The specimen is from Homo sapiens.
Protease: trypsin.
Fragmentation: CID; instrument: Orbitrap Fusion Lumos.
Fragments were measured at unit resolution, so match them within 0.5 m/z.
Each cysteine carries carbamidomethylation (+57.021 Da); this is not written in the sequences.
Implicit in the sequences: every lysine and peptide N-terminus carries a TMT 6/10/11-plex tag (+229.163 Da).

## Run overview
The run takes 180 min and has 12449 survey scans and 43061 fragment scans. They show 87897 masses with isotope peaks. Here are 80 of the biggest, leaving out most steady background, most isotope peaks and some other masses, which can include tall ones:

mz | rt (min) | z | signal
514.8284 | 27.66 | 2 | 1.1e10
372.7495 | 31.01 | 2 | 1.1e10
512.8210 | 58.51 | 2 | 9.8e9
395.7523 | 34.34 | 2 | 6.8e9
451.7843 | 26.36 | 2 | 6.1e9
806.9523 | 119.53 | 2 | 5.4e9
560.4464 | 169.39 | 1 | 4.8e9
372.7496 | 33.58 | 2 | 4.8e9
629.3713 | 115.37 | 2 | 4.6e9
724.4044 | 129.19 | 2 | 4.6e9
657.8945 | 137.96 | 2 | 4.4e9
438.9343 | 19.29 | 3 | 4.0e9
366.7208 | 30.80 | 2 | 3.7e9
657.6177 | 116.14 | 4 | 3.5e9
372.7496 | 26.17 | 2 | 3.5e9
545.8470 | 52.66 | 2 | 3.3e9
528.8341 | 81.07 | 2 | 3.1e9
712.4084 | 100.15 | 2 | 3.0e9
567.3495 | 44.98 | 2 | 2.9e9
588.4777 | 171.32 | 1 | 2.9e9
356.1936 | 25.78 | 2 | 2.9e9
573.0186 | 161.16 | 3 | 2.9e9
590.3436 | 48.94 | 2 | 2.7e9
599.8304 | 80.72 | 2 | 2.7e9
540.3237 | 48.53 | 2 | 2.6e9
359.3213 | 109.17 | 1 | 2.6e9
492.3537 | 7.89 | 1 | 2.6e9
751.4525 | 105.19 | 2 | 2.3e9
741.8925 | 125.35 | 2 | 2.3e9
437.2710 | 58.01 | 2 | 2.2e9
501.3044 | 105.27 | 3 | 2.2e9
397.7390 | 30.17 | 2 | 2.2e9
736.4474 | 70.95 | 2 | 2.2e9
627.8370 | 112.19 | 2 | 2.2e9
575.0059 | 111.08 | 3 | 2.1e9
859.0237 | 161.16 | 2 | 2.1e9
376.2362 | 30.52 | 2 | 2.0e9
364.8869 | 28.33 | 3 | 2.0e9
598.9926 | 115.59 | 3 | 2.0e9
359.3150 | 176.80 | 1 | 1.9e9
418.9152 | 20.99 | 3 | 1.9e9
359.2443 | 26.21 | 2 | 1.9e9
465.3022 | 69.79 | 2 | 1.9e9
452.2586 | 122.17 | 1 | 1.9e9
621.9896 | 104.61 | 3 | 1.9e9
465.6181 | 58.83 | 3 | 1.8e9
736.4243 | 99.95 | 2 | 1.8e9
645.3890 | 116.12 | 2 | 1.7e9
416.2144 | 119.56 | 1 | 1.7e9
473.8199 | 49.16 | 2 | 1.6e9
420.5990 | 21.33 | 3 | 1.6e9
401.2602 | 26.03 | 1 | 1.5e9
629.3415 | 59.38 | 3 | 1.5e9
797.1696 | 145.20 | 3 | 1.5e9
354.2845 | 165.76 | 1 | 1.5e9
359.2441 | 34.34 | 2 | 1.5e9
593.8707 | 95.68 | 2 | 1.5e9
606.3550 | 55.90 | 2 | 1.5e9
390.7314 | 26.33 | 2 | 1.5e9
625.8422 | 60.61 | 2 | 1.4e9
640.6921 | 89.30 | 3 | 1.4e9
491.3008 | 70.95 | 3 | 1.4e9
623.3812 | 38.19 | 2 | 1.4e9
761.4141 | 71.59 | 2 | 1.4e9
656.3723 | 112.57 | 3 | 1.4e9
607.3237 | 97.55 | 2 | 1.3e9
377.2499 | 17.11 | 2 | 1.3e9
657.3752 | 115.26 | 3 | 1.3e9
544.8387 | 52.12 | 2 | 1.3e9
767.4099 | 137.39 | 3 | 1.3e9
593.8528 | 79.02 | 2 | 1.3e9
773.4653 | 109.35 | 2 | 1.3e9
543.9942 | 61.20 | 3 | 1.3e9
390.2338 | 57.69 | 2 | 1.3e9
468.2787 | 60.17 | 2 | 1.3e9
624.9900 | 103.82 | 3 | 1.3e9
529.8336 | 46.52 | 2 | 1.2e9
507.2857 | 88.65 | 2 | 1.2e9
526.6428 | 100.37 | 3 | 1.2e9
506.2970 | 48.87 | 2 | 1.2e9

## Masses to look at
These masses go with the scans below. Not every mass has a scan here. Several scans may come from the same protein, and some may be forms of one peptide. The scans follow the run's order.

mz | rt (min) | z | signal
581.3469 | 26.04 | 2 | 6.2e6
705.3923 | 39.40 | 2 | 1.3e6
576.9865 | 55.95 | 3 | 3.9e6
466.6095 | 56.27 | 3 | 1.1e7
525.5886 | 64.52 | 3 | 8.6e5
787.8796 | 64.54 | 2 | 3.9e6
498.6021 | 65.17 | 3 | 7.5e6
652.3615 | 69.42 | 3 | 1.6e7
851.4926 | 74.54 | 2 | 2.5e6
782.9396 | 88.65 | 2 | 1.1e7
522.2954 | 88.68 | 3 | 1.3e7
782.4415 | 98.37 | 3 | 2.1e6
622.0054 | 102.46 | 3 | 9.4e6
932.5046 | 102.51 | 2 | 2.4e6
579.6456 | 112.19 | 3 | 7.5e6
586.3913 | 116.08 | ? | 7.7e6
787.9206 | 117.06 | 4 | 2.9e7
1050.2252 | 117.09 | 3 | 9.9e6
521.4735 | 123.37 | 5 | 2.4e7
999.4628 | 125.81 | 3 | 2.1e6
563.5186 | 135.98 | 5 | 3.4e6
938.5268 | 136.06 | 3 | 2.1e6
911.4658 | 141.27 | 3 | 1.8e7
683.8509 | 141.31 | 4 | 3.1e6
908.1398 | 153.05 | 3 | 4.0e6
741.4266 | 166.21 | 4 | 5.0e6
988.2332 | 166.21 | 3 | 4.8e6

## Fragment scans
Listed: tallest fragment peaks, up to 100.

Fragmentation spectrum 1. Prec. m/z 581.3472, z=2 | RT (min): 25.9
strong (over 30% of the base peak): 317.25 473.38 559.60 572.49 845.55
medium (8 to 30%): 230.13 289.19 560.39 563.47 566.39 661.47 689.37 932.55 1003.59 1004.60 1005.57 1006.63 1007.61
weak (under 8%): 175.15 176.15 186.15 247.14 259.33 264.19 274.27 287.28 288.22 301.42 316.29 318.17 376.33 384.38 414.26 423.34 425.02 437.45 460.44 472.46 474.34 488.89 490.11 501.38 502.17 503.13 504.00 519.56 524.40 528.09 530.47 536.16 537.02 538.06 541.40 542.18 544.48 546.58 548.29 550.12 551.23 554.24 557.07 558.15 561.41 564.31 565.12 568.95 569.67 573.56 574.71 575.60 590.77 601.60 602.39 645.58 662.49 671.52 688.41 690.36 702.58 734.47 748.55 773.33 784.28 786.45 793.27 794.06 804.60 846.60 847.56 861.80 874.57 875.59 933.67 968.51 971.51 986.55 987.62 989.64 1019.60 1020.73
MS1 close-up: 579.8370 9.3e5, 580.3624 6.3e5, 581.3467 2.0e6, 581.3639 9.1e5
Ions assigned: 376.33 = y1; 560.39 = y3; 661.47 = y4; 748.55 = y5; 845.55 = y6; 423.34 = y6^2; 317.25 = b1; 414.26 = b2; 501.38 = b3; 602.39 = b4; 689.37 = b5; 289.19 = a1; 473.38 = y2 or a3; 572.49 = precursor-18^2; 561.41 = y3 isotope; 662.49 = y4 isotope; 690.36 = b5 isotope; 846.60 = y6 isotope
Assignment: SPSTSPK (confident)

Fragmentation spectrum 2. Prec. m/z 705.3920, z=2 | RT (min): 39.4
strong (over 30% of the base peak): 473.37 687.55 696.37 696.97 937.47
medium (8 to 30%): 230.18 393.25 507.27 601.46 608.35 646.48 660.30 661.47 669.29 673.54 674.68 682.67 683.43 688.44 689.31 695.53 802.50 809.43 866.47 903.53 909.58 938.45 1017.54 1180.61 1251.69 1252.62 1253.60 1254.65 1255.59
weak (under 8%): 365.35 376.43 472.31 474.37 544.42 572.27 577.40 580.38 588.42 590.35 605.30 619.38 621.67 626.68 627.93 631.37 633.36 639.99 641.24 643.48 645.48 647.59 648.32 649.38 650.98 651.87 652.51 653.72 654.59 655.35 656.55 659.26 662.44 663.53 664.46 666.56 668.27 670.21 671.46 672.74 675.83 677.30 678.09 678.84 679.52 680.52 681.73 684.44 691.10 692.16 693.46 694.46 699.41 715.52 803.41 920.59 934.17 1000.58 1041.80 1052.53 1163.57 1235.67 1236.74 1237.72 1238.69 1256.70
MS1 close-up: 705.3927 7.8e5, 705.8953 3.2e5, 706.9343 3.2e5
Ions assigned: 376.43 = y1; 473.37 = y2; 544.42 = y3; 601.46 = y4; 715.52 = y5; 802.50 = y6; 903.53 = y7; 1017.54 = y8; 393.25 = b1; 507.27 = b2; 608.35 = b3; 809.43 = b5; 866.47 = b6; 937.47 = b7; 1000.58 = y8-17; 590.35 = b3-18; 677.30 = b4-18; 365.35 = a1; 580.38 = a3; 696.37 = precursor-18^2; 474.37 = y2 isotope; 803.41 = y6 isotope; 938.45 = b7 isotope
Assignment: YNTSNGAPK (confident)

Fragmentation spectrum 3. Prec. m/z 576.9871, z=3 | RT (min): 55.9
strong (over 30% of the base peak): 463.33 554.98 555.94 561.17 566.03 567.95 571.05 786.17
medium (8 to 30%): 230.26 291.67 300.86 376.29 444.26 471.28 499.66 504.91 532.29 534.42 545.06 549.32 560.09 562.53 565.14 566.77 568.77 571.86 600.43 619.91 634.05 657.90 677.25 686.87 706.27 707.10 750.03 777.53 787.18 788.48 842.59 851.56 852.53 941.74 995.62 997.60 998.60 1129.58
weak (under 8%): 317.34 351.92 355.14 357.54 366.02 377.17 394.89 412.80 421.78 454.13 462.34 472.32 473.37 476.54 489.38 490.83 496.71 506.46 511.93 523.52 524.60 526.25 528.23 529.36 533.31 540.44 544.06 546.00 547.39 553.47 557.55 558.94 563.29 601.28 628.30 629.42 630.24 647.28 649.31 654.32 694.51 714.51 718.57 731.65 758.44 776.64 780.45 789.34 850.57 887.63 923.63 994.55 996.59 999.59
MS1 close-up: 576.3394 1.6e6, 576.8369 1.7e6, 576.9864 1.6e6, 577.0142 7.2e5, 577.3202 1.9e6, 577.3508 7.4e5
Ions assigned: 376.29 = y1; 463.33 = y2; 600.43 = y3; 300.86 = y3^2; 788.48 = y5; 887.63 = y6; 529.36 = b3; 842.59 = b6; 421.78 = b6^2; 471.28 = b7^2; 998.60 = b8; 1129.58 = b9; 634.05 = b10^2; 677.25 = b11^2; 997.60 = y7-18; 444.26 = y6^2 or a2; 571.05 = precursor-18^3; 601.28 = y3 isotope; 789.34 = y5 isotope; 999.59 = b8 isotope
Assignment: LEGGQQVGMHSK (confident)

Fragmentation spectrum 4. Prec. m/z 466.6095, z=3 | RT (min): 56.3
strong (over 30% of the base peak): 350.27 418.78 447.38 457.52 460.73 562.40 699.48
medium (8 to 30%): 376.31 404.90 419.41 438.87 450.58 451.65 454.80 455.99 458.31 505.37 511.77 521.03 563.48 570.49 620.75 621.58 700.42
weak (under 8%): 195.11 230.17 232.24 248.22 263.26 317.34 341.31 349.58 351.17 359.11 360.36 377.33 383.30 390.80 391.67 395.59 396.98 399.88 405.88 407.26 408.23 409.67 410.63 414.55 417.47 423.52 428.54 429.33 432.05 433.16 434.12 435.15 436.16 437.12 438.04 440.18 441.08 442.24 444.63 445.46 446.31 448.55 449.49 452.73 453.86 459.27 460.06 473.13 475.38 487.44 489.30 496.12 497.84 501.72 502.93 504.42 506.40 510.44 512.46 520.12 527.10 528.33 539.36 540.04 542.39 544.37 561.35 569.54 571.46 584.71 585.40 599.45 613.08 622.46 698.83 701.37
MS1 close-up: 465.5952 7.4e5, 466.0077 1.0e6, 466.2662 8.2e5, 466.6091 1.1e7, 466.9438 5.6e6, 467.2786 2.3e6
Ions assigned: 376.31 = y1; 505.37 = y2; 562.40 = y3; 570.49 = b3; 418.78 = b5^2; 447.38 = b6^2; 511.77 = b7^2; 429.33 = a2; 542.39 = a3; 350.27 = y4^2 or b4^2; 699.48 = y4 or b4; 460.73 = precursor-18^3; 377.33 = y1 isotope; 506.40 = y2 isotope; 563.48 = y3 isotope; 571.46 = b3 isotope
Assignment: LNIEHGEK (confident)

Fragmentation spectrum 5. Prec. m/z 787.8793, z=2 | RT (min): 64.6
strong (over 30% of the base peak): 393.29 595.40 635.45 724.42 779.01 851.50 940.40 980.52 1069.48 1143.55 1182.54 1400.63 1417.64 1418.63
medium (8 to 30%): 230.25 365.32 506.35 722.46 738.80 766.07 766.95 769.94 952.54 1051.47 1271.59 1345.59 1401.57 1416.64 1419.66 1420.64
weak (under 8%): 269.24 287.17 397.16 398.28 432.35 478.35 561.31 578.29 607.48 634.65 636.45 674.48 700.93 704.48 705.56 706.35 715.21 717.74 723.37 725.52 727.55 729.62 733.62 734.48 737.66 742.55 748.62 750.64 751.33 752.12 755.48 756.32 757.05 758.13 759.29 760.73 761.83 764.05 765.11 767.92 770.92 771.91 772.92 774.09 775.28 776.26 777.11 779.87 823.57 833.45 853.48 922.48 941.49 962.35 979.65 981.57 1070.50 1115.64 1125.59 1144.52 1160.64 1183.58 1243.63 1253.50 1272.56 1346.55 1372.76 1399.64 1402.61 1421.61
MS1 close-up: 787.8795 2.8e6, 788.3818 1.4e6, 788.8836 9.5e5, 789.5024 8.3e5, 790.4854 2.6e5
Ions assigned: 432.35 = y3; 595.40 = y4; 724.42 = y5; 853.48 = y6; 940.40 = y7; 1069.48 = y8; 1182.54 = y9; 393.29 = b1; 506.35 = b2; 635.45 = b3; 722.46 = b4; 851.50 = b5; 980.52 = b6; 1143.55 = b7; 1271.59 = b8; 1400.63 = b9; 287.17 = y2-17; 578.29 = y4-17; 706.35 = y5-18; 922.48 = y7-18; 1051.47 = y8-18; 704.48 = b4-18; 833.45 = b5-18; 1125.59 = b7-18; 365.32 = a1; 478.35 = a2; 607.48 = a3; 952.54 = a6; 1243.63 = a8; 779.01 = precursor-18^2; 636.45 = b3 isotope; 723.37 = b4 isotope; 725.52 = y5 isotope; 941.49 = y7 isotope; 981.57 = b6 isotope; 1070.50 = y8 isotope; 1144.52 = b7 isotope; 1183.58 = y9 isotope; 1272.56 = b8 isotope; 1401.57 = b9 isotope
Assignment: YLESEEYQER (confident)

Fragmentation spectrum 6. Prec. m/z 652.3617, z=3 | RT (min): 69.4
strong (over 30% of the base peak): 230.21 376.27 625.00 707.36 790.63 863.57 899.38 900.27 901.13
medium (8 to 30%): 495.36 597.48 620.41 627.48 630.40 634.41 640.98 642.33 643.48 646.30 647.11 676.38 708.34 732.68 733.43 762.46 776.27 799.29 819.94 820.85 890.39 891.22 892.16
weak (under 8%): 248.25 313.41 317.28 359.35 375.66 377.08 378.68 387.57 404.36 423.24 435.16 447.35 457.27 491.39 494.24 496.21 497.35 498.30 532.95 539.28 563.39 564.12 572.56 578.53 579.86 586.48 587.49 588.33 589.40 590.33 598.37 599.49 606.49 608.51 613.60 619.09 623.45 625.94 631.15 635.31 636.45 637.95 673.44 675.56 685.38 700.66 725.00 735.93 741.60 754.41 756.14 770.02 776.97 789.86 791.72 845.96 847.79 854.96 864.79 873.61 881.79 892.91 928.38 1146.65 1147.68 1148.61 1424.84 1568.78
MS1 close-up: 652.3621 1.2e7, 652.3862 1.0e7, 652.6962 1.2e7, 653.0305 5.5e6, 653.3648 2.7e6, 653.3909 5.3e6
Ions assigned: 376.27 = y1; 491.39 = y2; 675.56 = y4; 762.46 = y5; 625.00 = y7^2; 776.27 = y10^2; 819.94 = y11^2; 317.28 = b1; 404.36 = b2; 707.36 = b5; 532.95 = b6^2; 597.48 = b7^2; 640.98 = b8^2; 676.38 = b9^2; 732.68 = b10^2; 790.63 = b11^2; 646.30 = precursor-18^3; 377.08 = y1 isotope; 708.34 = b5 isotope
Assignment: SSGMDKESALDK (confident)

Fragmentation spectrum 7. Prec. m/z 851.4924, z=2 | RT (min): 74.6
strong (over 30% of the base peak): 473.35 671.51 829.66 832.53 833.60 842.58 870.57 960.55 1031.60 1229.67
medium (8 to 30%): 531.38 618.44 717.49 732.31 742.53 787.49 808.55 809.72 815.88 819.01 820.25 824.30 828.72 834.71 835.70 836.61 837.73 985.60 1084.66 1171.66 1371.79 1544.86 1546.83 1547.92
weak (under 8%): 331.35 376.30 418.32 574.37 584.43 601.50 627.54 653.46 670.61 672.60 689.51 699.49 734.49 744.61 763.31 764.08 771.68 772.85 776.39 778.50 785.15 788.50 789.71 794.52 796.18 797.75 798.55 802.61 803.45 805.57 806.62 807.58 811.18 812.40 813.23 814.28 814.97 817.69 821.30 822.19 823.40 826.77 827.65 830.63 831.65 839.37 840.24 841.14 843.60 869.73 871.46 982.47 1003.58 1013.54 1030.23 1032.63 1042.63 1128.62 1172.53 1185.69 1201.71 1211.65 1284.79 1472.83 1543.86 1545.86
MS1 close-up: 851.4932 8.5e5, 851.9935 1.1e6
Ions assigned: 376.30 = y1; 473.35 = y2; 574.37 = y3; 671.51 = y4; 742.53 = y5; 870.57 = y6; 985.60 = y7; 1084.66 = y8; 1171.66 = y9; 1284.79 = y10; 1371.79 = y11; 331.35 = b1; 418.32 = b2; 531.38 = b3; 618.44 = b4; 717.49 = b5; 832.53 = b6; 960.55 = b7; 1031.60 = b8; 1128.62 = b9; 1229.67 = b10; 653.46 = y4-18; 699.49 = b5-18; 1013.54 = b8-18; 1211.65 = b10-18; 689.51 = a5; 1003.58 = a8; 1201.71 = a10; 842.58 = precursor-18^2; 672.60 = y4 isotope; 833.60 = b6 isotope; 871.46 = y6 isotope; 1032.63 = b8 isotope; 1172.53 = y9 isotope
Assignment: TSLSVDQAPTPK (confident)

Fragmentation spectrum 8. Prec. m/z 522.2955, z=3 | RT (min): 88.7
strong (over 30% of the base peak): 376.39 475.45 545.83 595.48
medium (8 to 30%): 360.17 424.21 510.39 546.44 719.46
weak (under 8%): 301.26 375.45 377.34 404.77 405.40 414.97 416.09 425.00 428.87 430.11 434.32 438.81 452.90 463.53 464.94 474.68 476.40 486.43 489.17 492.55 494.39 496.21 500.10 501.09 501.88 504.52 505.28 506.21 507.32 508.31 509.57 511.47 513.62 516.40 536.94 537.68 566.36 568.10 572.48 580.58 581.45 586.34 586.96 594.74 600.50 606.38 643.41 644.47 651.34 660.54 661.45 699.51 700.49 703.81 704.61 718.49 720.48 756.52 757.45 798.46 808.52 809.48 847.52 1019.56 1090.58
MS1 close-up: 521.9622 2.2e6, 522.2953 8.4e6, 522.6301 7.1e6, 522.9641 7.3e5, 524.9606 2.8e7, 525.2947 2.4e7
Ions assigned: 376.39 = y1; 475.45 = y2; 546.44 = y3; 661.45 = y4; 718.49 = y5; 377.34 = b1; 606.38 = b3; 719.46 = b4; 847.52 = b5; 452.90 = b6^2; 510.39 = b7^2; 1090.58 = b8; 545.83 = b8^2; 643.41 = y4-18; 360.17 = y5^2 or b4^2; 424.21 = b5^2 or y6^2; 476.40 = y2 isotope; 644.47 = y4-18 isotope; 720.48 = b4 isotope
Assignment: FDNIQGDAVK (confident)

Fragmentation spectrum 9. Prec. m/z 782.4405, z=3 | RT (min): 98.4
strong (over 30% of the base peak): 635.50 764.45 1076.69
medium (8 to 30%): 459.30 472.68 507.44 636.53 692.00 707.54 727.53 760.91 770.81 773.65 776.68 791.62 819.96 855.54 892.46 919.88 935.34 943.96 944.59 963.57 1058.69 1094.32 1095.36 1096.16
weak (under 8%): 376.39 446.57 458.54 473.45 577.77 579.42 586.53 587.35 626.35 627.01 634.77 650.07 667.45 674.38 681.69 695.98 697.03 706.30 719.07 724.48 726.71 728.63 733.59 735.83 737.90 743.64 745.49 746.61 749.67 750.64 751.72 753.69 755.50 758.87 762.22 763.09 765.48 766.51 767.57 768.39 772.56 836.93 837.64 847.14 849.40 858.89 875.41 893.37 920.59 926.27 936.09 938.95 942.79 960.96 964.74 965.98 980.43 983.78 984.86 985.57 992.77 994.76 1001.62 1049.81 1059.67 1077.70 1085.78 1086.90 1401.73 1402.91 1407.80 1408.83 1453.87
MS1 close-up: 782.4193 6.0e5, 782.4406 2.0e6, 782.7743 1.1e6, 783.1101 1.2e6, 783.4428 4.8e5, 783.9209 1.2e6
Ions assigned: 376.39 = y1; 507.44 = y2; 707.54 = y4; 764.45 = y5; 892.46 = y6; 963.57 = y7; 1076.69 = y8; 1401.73 = y11; 943.96 = y13^2; 1001.62 = y14^2; 459.30 = b2; 944.59 = b4; 472.68 = b4^2; 635.50 = b7^2; 692.00 = b8^2; 1453.87 = b9; 727.53 = b9^2; 791.62 = b10^2; 819.96 = b11^2; 855.54 = b12^2; 919.88 = b13^2; 985.57 = b14^2; 935.34 = y13-18^2; 776.68 = precursor-18^3; 765.48 = y5 isotope; 893.37 = y6 isotope; 964.74 = y7 isotope; 1077.70 = y8 isotope; 1402.91 = y11 isotope
Assignment: NDQKPLDLAQGAEMK (confident)

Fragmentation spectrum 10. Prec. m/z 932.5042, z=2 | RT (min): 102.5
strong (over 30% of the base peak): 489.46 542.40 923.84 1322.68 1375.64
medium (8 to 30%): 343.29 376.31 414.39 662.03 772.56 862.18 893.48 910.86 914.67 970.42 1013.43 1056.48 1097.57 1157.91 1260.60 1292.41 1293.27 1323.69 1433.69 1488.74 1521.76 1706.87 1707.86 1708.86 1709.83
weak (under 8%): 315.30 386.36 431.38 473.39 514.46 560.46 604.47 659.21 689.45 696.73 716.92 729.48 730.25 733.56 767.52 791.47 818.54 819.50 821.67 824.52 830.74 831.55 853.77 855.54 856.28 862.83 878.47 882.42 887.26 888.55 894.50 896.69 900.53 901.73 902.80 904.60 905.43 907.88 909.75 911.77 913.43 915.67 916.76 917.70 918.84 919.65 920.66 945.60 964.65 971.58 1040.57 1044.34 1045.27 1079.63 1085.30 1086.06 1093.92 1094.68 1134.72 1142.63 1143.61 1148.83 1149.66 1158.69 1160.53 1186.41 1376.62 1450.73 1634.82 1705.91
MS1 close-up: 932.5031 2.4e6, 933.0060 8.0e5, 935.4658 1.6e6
Ions assigned: 376.31 = y1; 489.46 = y2; 604.47 = y3; 733.56 = y4; 893.48 = y5; 1040.57 = y6; 1097.57 = y7; 1322.68 = y9; 662.03 = y9^2; 1450.73 = y10; 1521.76 = y11; 343.29 = b1; 414.39 = b2; 542.40 = b3; 767.52 = b5; 824.52 = b6; 971.58 = b7; 1260.60 = b9; 1375.64 = b10; 1488.74 = b11; 1079.63 = y7-18; 1433.69 = y10-17; 315.30 = a1; 386.36 = a2; 514.46 = a3; 923.84 = precursor-18^2; 894.50 = y5 isotope; 1323.69 = y9 isotope; 1376.62 = b10 isotope
Assignment: LAQPQGFCEDIK (confident)

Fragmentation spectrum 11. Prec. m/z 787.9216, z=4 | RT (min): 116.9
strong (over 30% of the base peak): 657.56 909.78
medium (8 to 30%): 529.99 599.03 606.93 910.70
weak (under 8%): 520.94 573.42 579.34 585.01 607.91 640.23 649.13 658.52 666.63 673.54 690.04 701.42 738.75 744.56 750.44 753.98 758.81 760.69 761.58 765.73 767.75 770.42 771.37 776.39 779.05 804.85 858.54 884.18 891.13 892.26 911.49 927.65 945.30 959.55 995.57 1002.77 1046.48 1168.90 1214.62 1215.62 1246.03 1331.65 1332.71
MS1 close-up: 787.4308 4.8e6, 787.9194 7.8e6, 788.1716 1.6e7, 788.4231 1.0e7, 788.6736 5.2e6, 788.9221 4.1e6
Ions assigned: 909.78 = y11^2; 606.93 = y11^3; 1002.77 = y13^2; 529.99 = b8^2; 1331.65 = b11; 666.63 = b11^2; 770.42 = y4-18; 1214.62 = b10-18; 657.56 = b11-18^2; 771.37 = y4-18 isotope; 1215.62 = b10-18 isotope; 1332.71 = b11 isotope
Assignment: APSEEDSLSSVPISPYKDEPWK (probable)

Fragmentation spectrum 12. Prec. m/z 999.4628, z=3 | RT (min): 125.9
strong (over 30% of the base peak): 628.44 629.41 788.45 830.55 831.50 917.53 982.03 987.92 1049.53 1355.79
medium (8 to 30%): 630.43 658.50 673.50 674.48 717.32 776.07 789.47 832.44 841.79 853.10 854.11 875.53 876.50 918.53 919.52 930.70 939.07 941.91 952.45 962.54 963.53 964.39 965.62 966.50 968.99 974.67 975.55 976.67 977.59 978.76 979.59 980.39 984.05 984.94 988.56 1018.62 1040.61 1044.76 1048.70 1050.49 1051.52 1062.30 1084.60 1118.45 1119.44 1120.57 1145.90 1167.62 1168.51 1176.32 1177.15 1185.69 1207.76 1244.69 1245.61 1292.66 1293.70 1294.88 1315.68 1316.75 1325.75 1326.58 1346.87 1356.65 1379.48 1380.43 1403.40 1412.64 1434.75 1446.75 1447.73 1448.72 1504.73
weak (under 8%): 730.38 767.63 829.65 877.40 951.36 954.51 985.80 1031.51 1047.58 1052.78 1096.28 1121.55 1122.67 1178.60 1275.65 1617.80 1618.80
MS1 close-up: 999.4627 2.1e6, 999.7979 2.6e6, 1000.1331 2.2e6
Ions assigned: 628.44 = y5; 788.45 = y6; 875.53 = y7; 962.54 = y8; 1049.53 = y9; 1120.57 = y10; 1292.66 = y12; 776.07 = y15^2; 1040.61 = y20^2; 1355.79 = y26^2; 830.55 = b6; 917.53 = b7; 1244.69 = b10; 1315.68 = b11; 1446.75 = b12; 1617.80 = b14; 853.10 = b15^2; 939.07 = b17^2; 974.67 = b18^2; 1275.65 = y12-17; 1096.28 = b21-18^2; 629.41 = y5 isotope; 789.47 = y6 isotope; 831.50 = b6 isotope; 876.50 = y7 isotope; 918.53 = b7 isotope; 1050.49 = y9 isotope; 1121.55 = y10 isotope; 1316.75 = b11 isotope; 1447.73 = b12 isotope; 1618.80 = b14 isotope
Assignment: GMEGLISPTEAMGNSN(deam)GASSSCPGWLR (probable)

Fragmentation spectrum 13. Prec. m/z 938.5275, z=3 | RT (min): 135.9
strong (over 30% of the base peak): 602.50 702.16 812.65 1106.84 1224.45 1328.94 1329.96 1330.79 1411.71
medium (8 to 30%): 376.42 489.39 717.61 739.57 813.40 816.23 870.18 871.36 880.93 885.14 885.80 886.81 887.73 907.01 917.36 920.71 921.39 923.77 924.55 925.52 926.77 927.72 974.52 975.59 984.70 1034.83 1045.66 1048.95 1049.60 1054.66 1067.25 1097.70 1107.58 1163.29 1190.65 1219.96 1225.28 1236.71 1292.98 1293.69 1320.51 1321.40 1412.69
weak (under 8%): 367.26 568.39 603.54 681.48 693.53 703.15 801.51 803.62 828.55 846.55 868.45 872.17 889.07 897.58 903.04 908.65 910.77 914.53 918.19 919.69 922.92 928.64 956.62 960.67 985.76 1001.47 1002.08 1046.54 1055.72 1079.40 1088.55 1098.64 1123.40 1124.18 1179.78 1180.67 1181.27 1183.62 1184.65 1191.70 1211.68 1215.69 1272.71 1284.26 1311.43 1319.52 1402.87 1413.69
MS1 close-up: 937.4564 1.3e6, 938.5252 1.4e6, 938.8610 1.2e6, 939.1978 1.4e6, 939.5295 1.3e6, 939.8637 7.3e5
Ions assigned: 376.42 = y1; 489.39 = y2; 602.50 = y3; 717.61 = y4; 846.55 = y5; 974.52 = y6; 1045.66 = y7; 1402.87 = y8; 702.16 = y8^2; 816.23 = y10^2; 880.93 = y11^2; 1067.25 = y14^2; 1224.45 = y17^2; 367.26 = b1; 568.39 = b3; 681.48 = b4; 812.65 = b5; 1054.66 = b7; 1183.62 = b8; 1411.71 = b10; 885.14 = b11^2; 920.71 = b12^2; 984.70 = b13^2; 1106.84 = b15^2; 1163.29 = b16^2; 1219.96 = b17^2; 828.55 = y5-18; 956.62 = y6-18; 908.65 = b6-17; 975.59 = b13-18^2; 1097.70 = b15-18^2; 603.54 = y3 isotope; 1046.54 = y7 isotope; 1055.72 = b7 isotope; 1184.65 = b8 isotope; 1412.69 = b10 isotope
Assignment: HSNLMLEELDKAQEDILK (confident)

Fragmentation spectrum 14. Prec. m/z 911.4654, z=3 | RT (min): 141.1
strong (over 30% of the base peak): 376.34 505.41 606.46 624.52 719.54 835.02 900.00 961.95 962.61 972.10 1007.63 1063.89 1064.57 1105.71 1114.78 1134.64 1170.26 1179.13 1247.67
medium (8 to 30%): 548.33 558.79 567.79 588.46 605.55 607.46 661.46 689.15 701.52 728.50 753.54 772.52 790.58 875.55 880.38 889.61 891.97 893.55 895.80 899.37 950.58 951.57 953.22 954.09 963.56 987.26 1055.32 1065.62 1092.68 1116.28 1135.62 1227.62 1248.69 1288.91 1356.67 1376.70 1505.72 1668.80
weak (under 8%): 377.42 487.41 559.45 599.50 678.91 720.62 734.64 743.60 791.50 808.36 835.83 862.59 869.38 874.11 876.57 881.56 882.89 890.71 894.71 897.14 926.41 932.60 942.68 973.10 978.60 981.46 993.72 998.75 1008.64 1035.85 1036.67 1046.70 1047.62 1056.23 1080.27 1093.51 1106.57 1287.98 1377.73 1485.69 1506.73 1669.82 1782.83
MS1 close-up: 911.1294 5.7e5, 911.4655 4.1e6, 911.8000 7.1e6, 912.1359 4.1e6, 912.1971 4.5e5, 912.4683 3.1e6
Ions assigned: 376.34 = y1; 505.41 = y2; 606.46 = y3; 719.54 = y4; 790.58 = y5; 950.58 = y6; 1064.57 = y7; 1227.62 = y8; 1356.67 = y9; 678.91 = y9^2; 1485.69 = y10; 743.60 = y10^2; 599.50 = b3; 728.50 = b4; 875.55 = b5; 962.61 = b6; 1134.64 = b8; 1247.67 = b9; 624.52 = b9^2; 1376.70 = b10; 689.15 = b10^2; 1505.72 = b11; 753.54 = b11^2; 1668.80 = b12; 835.02 = b12^2; 1782.83 = b13; 891.97 = b13^2; 972.10 = b14^2; 1007.63 = b15^2; 1063.89 = b16^2; 1114.78 = b17^2; 1179.13 = b18^2; 487.41 = y2-18; 588.46 = y3-18; 701.52 = y4-18; 772.52 = y5-18; 932.60 = y6-18; 1055.32 = b16-18^2; 1105.71 = b17-18^2; 1170.26 = b18-18^2; 377.42 = y1 isotope; 607.46 = y3 isotope; 720.62 = y4 isotope; 791.50 = y5 isotope; 876.57 = b5 isotope; 951.57 = y6 isotope; 963.56 = b6 isotope; 1065.62 = y7 isotope; 1135.62 = b8 isotope; 1248.69 = b9 isotope; 1377.73 = b10 isotope; 1506.73 = b11 isotope
Assignment: QLQEFSTAIEEYNCALTEK (confident)

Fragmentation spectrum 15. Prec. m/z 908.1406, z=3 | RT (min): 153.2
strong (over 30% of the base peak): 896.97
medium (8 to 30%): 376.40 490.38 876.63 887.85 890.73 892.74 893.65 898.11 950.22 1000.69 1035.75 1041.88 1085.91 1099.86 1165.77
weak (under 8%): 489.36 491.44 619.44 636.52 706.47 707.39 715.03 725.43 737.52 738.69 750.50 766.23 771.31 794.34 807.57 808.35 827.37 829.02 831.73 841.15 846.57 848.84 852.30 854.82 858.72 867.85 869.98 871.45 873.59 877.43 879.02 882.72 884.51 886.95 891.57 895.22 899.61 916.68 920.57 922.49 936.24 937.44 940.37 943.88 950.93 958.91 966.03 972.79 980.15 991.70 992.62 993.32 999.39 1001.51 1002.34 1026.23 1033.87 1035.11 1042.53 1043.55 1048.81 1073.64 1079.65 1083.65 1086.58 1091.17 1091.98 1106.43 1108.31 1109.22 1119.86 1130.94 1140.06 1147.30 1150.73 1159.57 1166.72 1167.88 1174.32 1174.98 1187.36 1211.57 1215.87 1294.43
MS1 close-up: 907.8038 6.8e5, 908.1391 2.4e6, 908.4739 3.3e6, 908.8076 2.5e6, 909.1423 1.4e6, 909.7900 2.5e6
Ions assigned: no ion series assigned
Assignment: no confident match

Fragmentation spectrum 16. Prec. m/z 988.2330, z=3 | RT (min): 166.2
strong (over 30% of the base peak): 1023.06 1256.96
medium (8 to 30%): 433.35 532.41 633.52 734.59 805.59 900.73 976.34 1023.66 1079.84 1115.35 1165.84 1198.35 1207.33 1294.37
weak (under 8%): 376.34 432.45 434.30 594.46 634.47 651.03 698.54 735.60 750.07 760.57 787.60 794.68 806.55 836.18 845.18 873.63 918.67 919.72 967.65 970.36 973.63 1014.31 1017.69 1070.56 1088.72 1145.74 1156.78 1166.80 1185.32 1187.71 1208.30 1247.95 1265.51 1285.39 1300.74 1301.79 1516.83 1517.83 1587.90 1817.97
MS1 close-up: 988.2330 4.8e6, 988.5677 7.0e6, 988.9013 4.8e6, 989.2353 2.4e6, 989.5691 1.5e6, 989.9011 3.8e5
Ions assigned: 376.34 = y1; 433.35 = y2; 532.41 = y3; 633.52 = y4; 734.59 = y5; 805.59 = y6; 918.67 = y7; 1017.69 = y8; 760.57 = b5; 873.63 = b6; 1088.72 = b8; 1187.71 = b9; 594.46 = b9^2; 1300.74 = b10; 651.03 = b10^2; 1516.83 = b12; 794.68 = b13^2; 1817.97 = b15; 1023.06 = b17^2; 1079.84 = b18^2; 1115.35 = b19^2; 1165.84 = b20^2; 1294.37 = b23^2; 787.60 = y6-18; 836.18 = b14-18^2; 1156.78 = b20-18^2; 1207.33 = b21-18^2; 1256.96 = b22-18^2; 1285.39 = b23-18^2; 900.73 = b15-18^2 or y7-18; 434.30 = y2 isotope; 634.47 = y4 isotope; 735.60 = y5 isotope; 806.55 = y6 isotope; 919.72 = y7 isotope; 1301.79 = b10 isotope; 1517.83 = b12 isotope
Assignment: AAFQIISQVISEATEQVLATTVGK (confident)

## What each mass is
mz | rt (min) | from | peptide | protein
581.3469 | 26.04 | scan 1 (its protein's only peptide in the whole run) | SPSTSPK | TMEM209 (rests on one peptide)
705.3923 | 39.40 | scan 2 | YNTSNGAPK | DAPK1
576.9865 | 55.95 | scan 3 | LEGGQQVGMHSK | NEK9
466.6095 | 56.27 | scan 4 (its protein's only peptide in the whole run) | LNIEHGEK | WDR53 (rests on one peptide)
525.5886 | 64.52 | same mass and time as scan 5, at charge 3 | YLESEEYQER | MRPS18B
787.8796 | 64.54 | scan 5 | YLESEEYQER | MRPS18B
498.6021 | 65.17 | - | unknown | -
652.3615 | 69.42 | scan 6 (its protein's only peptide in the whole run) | SSGMDKESALDK | ZNF148 (rests on one peptide)
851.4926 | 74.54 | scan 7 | TSLSVDQAPTPK | JCAD
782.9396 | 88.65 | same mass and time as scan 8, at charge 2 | FDNIQGDAVK | TRAPPC12
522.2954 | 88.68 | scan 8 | FDNIQGDAVK | TRAPPC12
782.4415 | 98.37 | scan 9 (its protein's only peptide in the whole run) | NDQKPLDLAQGAEMK | OSBPL1A (rests on one peptide)
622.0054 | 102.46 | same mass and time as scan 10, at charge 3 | LAQPQGFCEDIK | JCAD
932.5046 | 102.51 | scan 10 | LAQPQGFCEDIK | JCAD
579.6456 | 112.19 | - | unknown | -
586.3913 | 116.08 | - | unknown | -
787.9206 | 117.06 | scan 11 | APSEEDSLSSVPISPYKDEPWK | MRPS18B
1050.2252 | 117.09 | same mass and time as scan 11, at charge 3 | APSEEDSLSSVPISPYKDEPWK | MRPS18B
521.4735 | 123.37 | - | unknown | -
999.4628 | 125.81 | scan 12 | GMEGLISPTEAMGNSN(deam)GASSSCPGWLR | NEK9
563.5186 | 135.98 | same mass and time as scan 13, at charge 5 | HSNLMLEELDKAQEDILK | EPB41L2
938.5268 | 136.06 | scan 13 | HSNLMLEELDKAQEDILK | EPB41L2
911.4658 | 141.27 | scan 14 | QLQEFSTAIEEYNCALTEK | ZW10
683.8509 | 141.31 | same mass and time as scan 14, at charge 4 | QLQEFSTAIEEYNCALTEK | ZW10
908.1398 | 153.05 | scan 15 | unknown | -
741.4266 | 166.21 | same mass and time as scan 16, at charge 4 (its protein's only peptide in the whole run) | AAFQIISQVISEATEQVLATTVGK | AKAP1 (rests on one peptide)
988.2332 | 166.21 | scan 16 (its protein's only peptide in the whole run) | AAFQIISQVISEATEQVLATTVGK | AKAP1 (rests on one peptide)

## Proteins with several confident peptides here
- Scans 3 and 12: 2 peptides of Serine/threonine-protein kinase Nek9 (NEK9, Q8TD19). These scans cover residues 787-813 and 934-945 of its 979 residues.
- Scans 5 and 11: 2 peptides of Small ribosomal subunit protein mS40 (MRPS18B, Q9Y676). These scans cover residues 36-67 of its 258 residues.
- Scans 7 and 10: 2 peptides of Junctional cadherin 5-associated protein (JCAD, Q9P266). These scans cover residues 436-447 and 767-778 of its 1359 residues.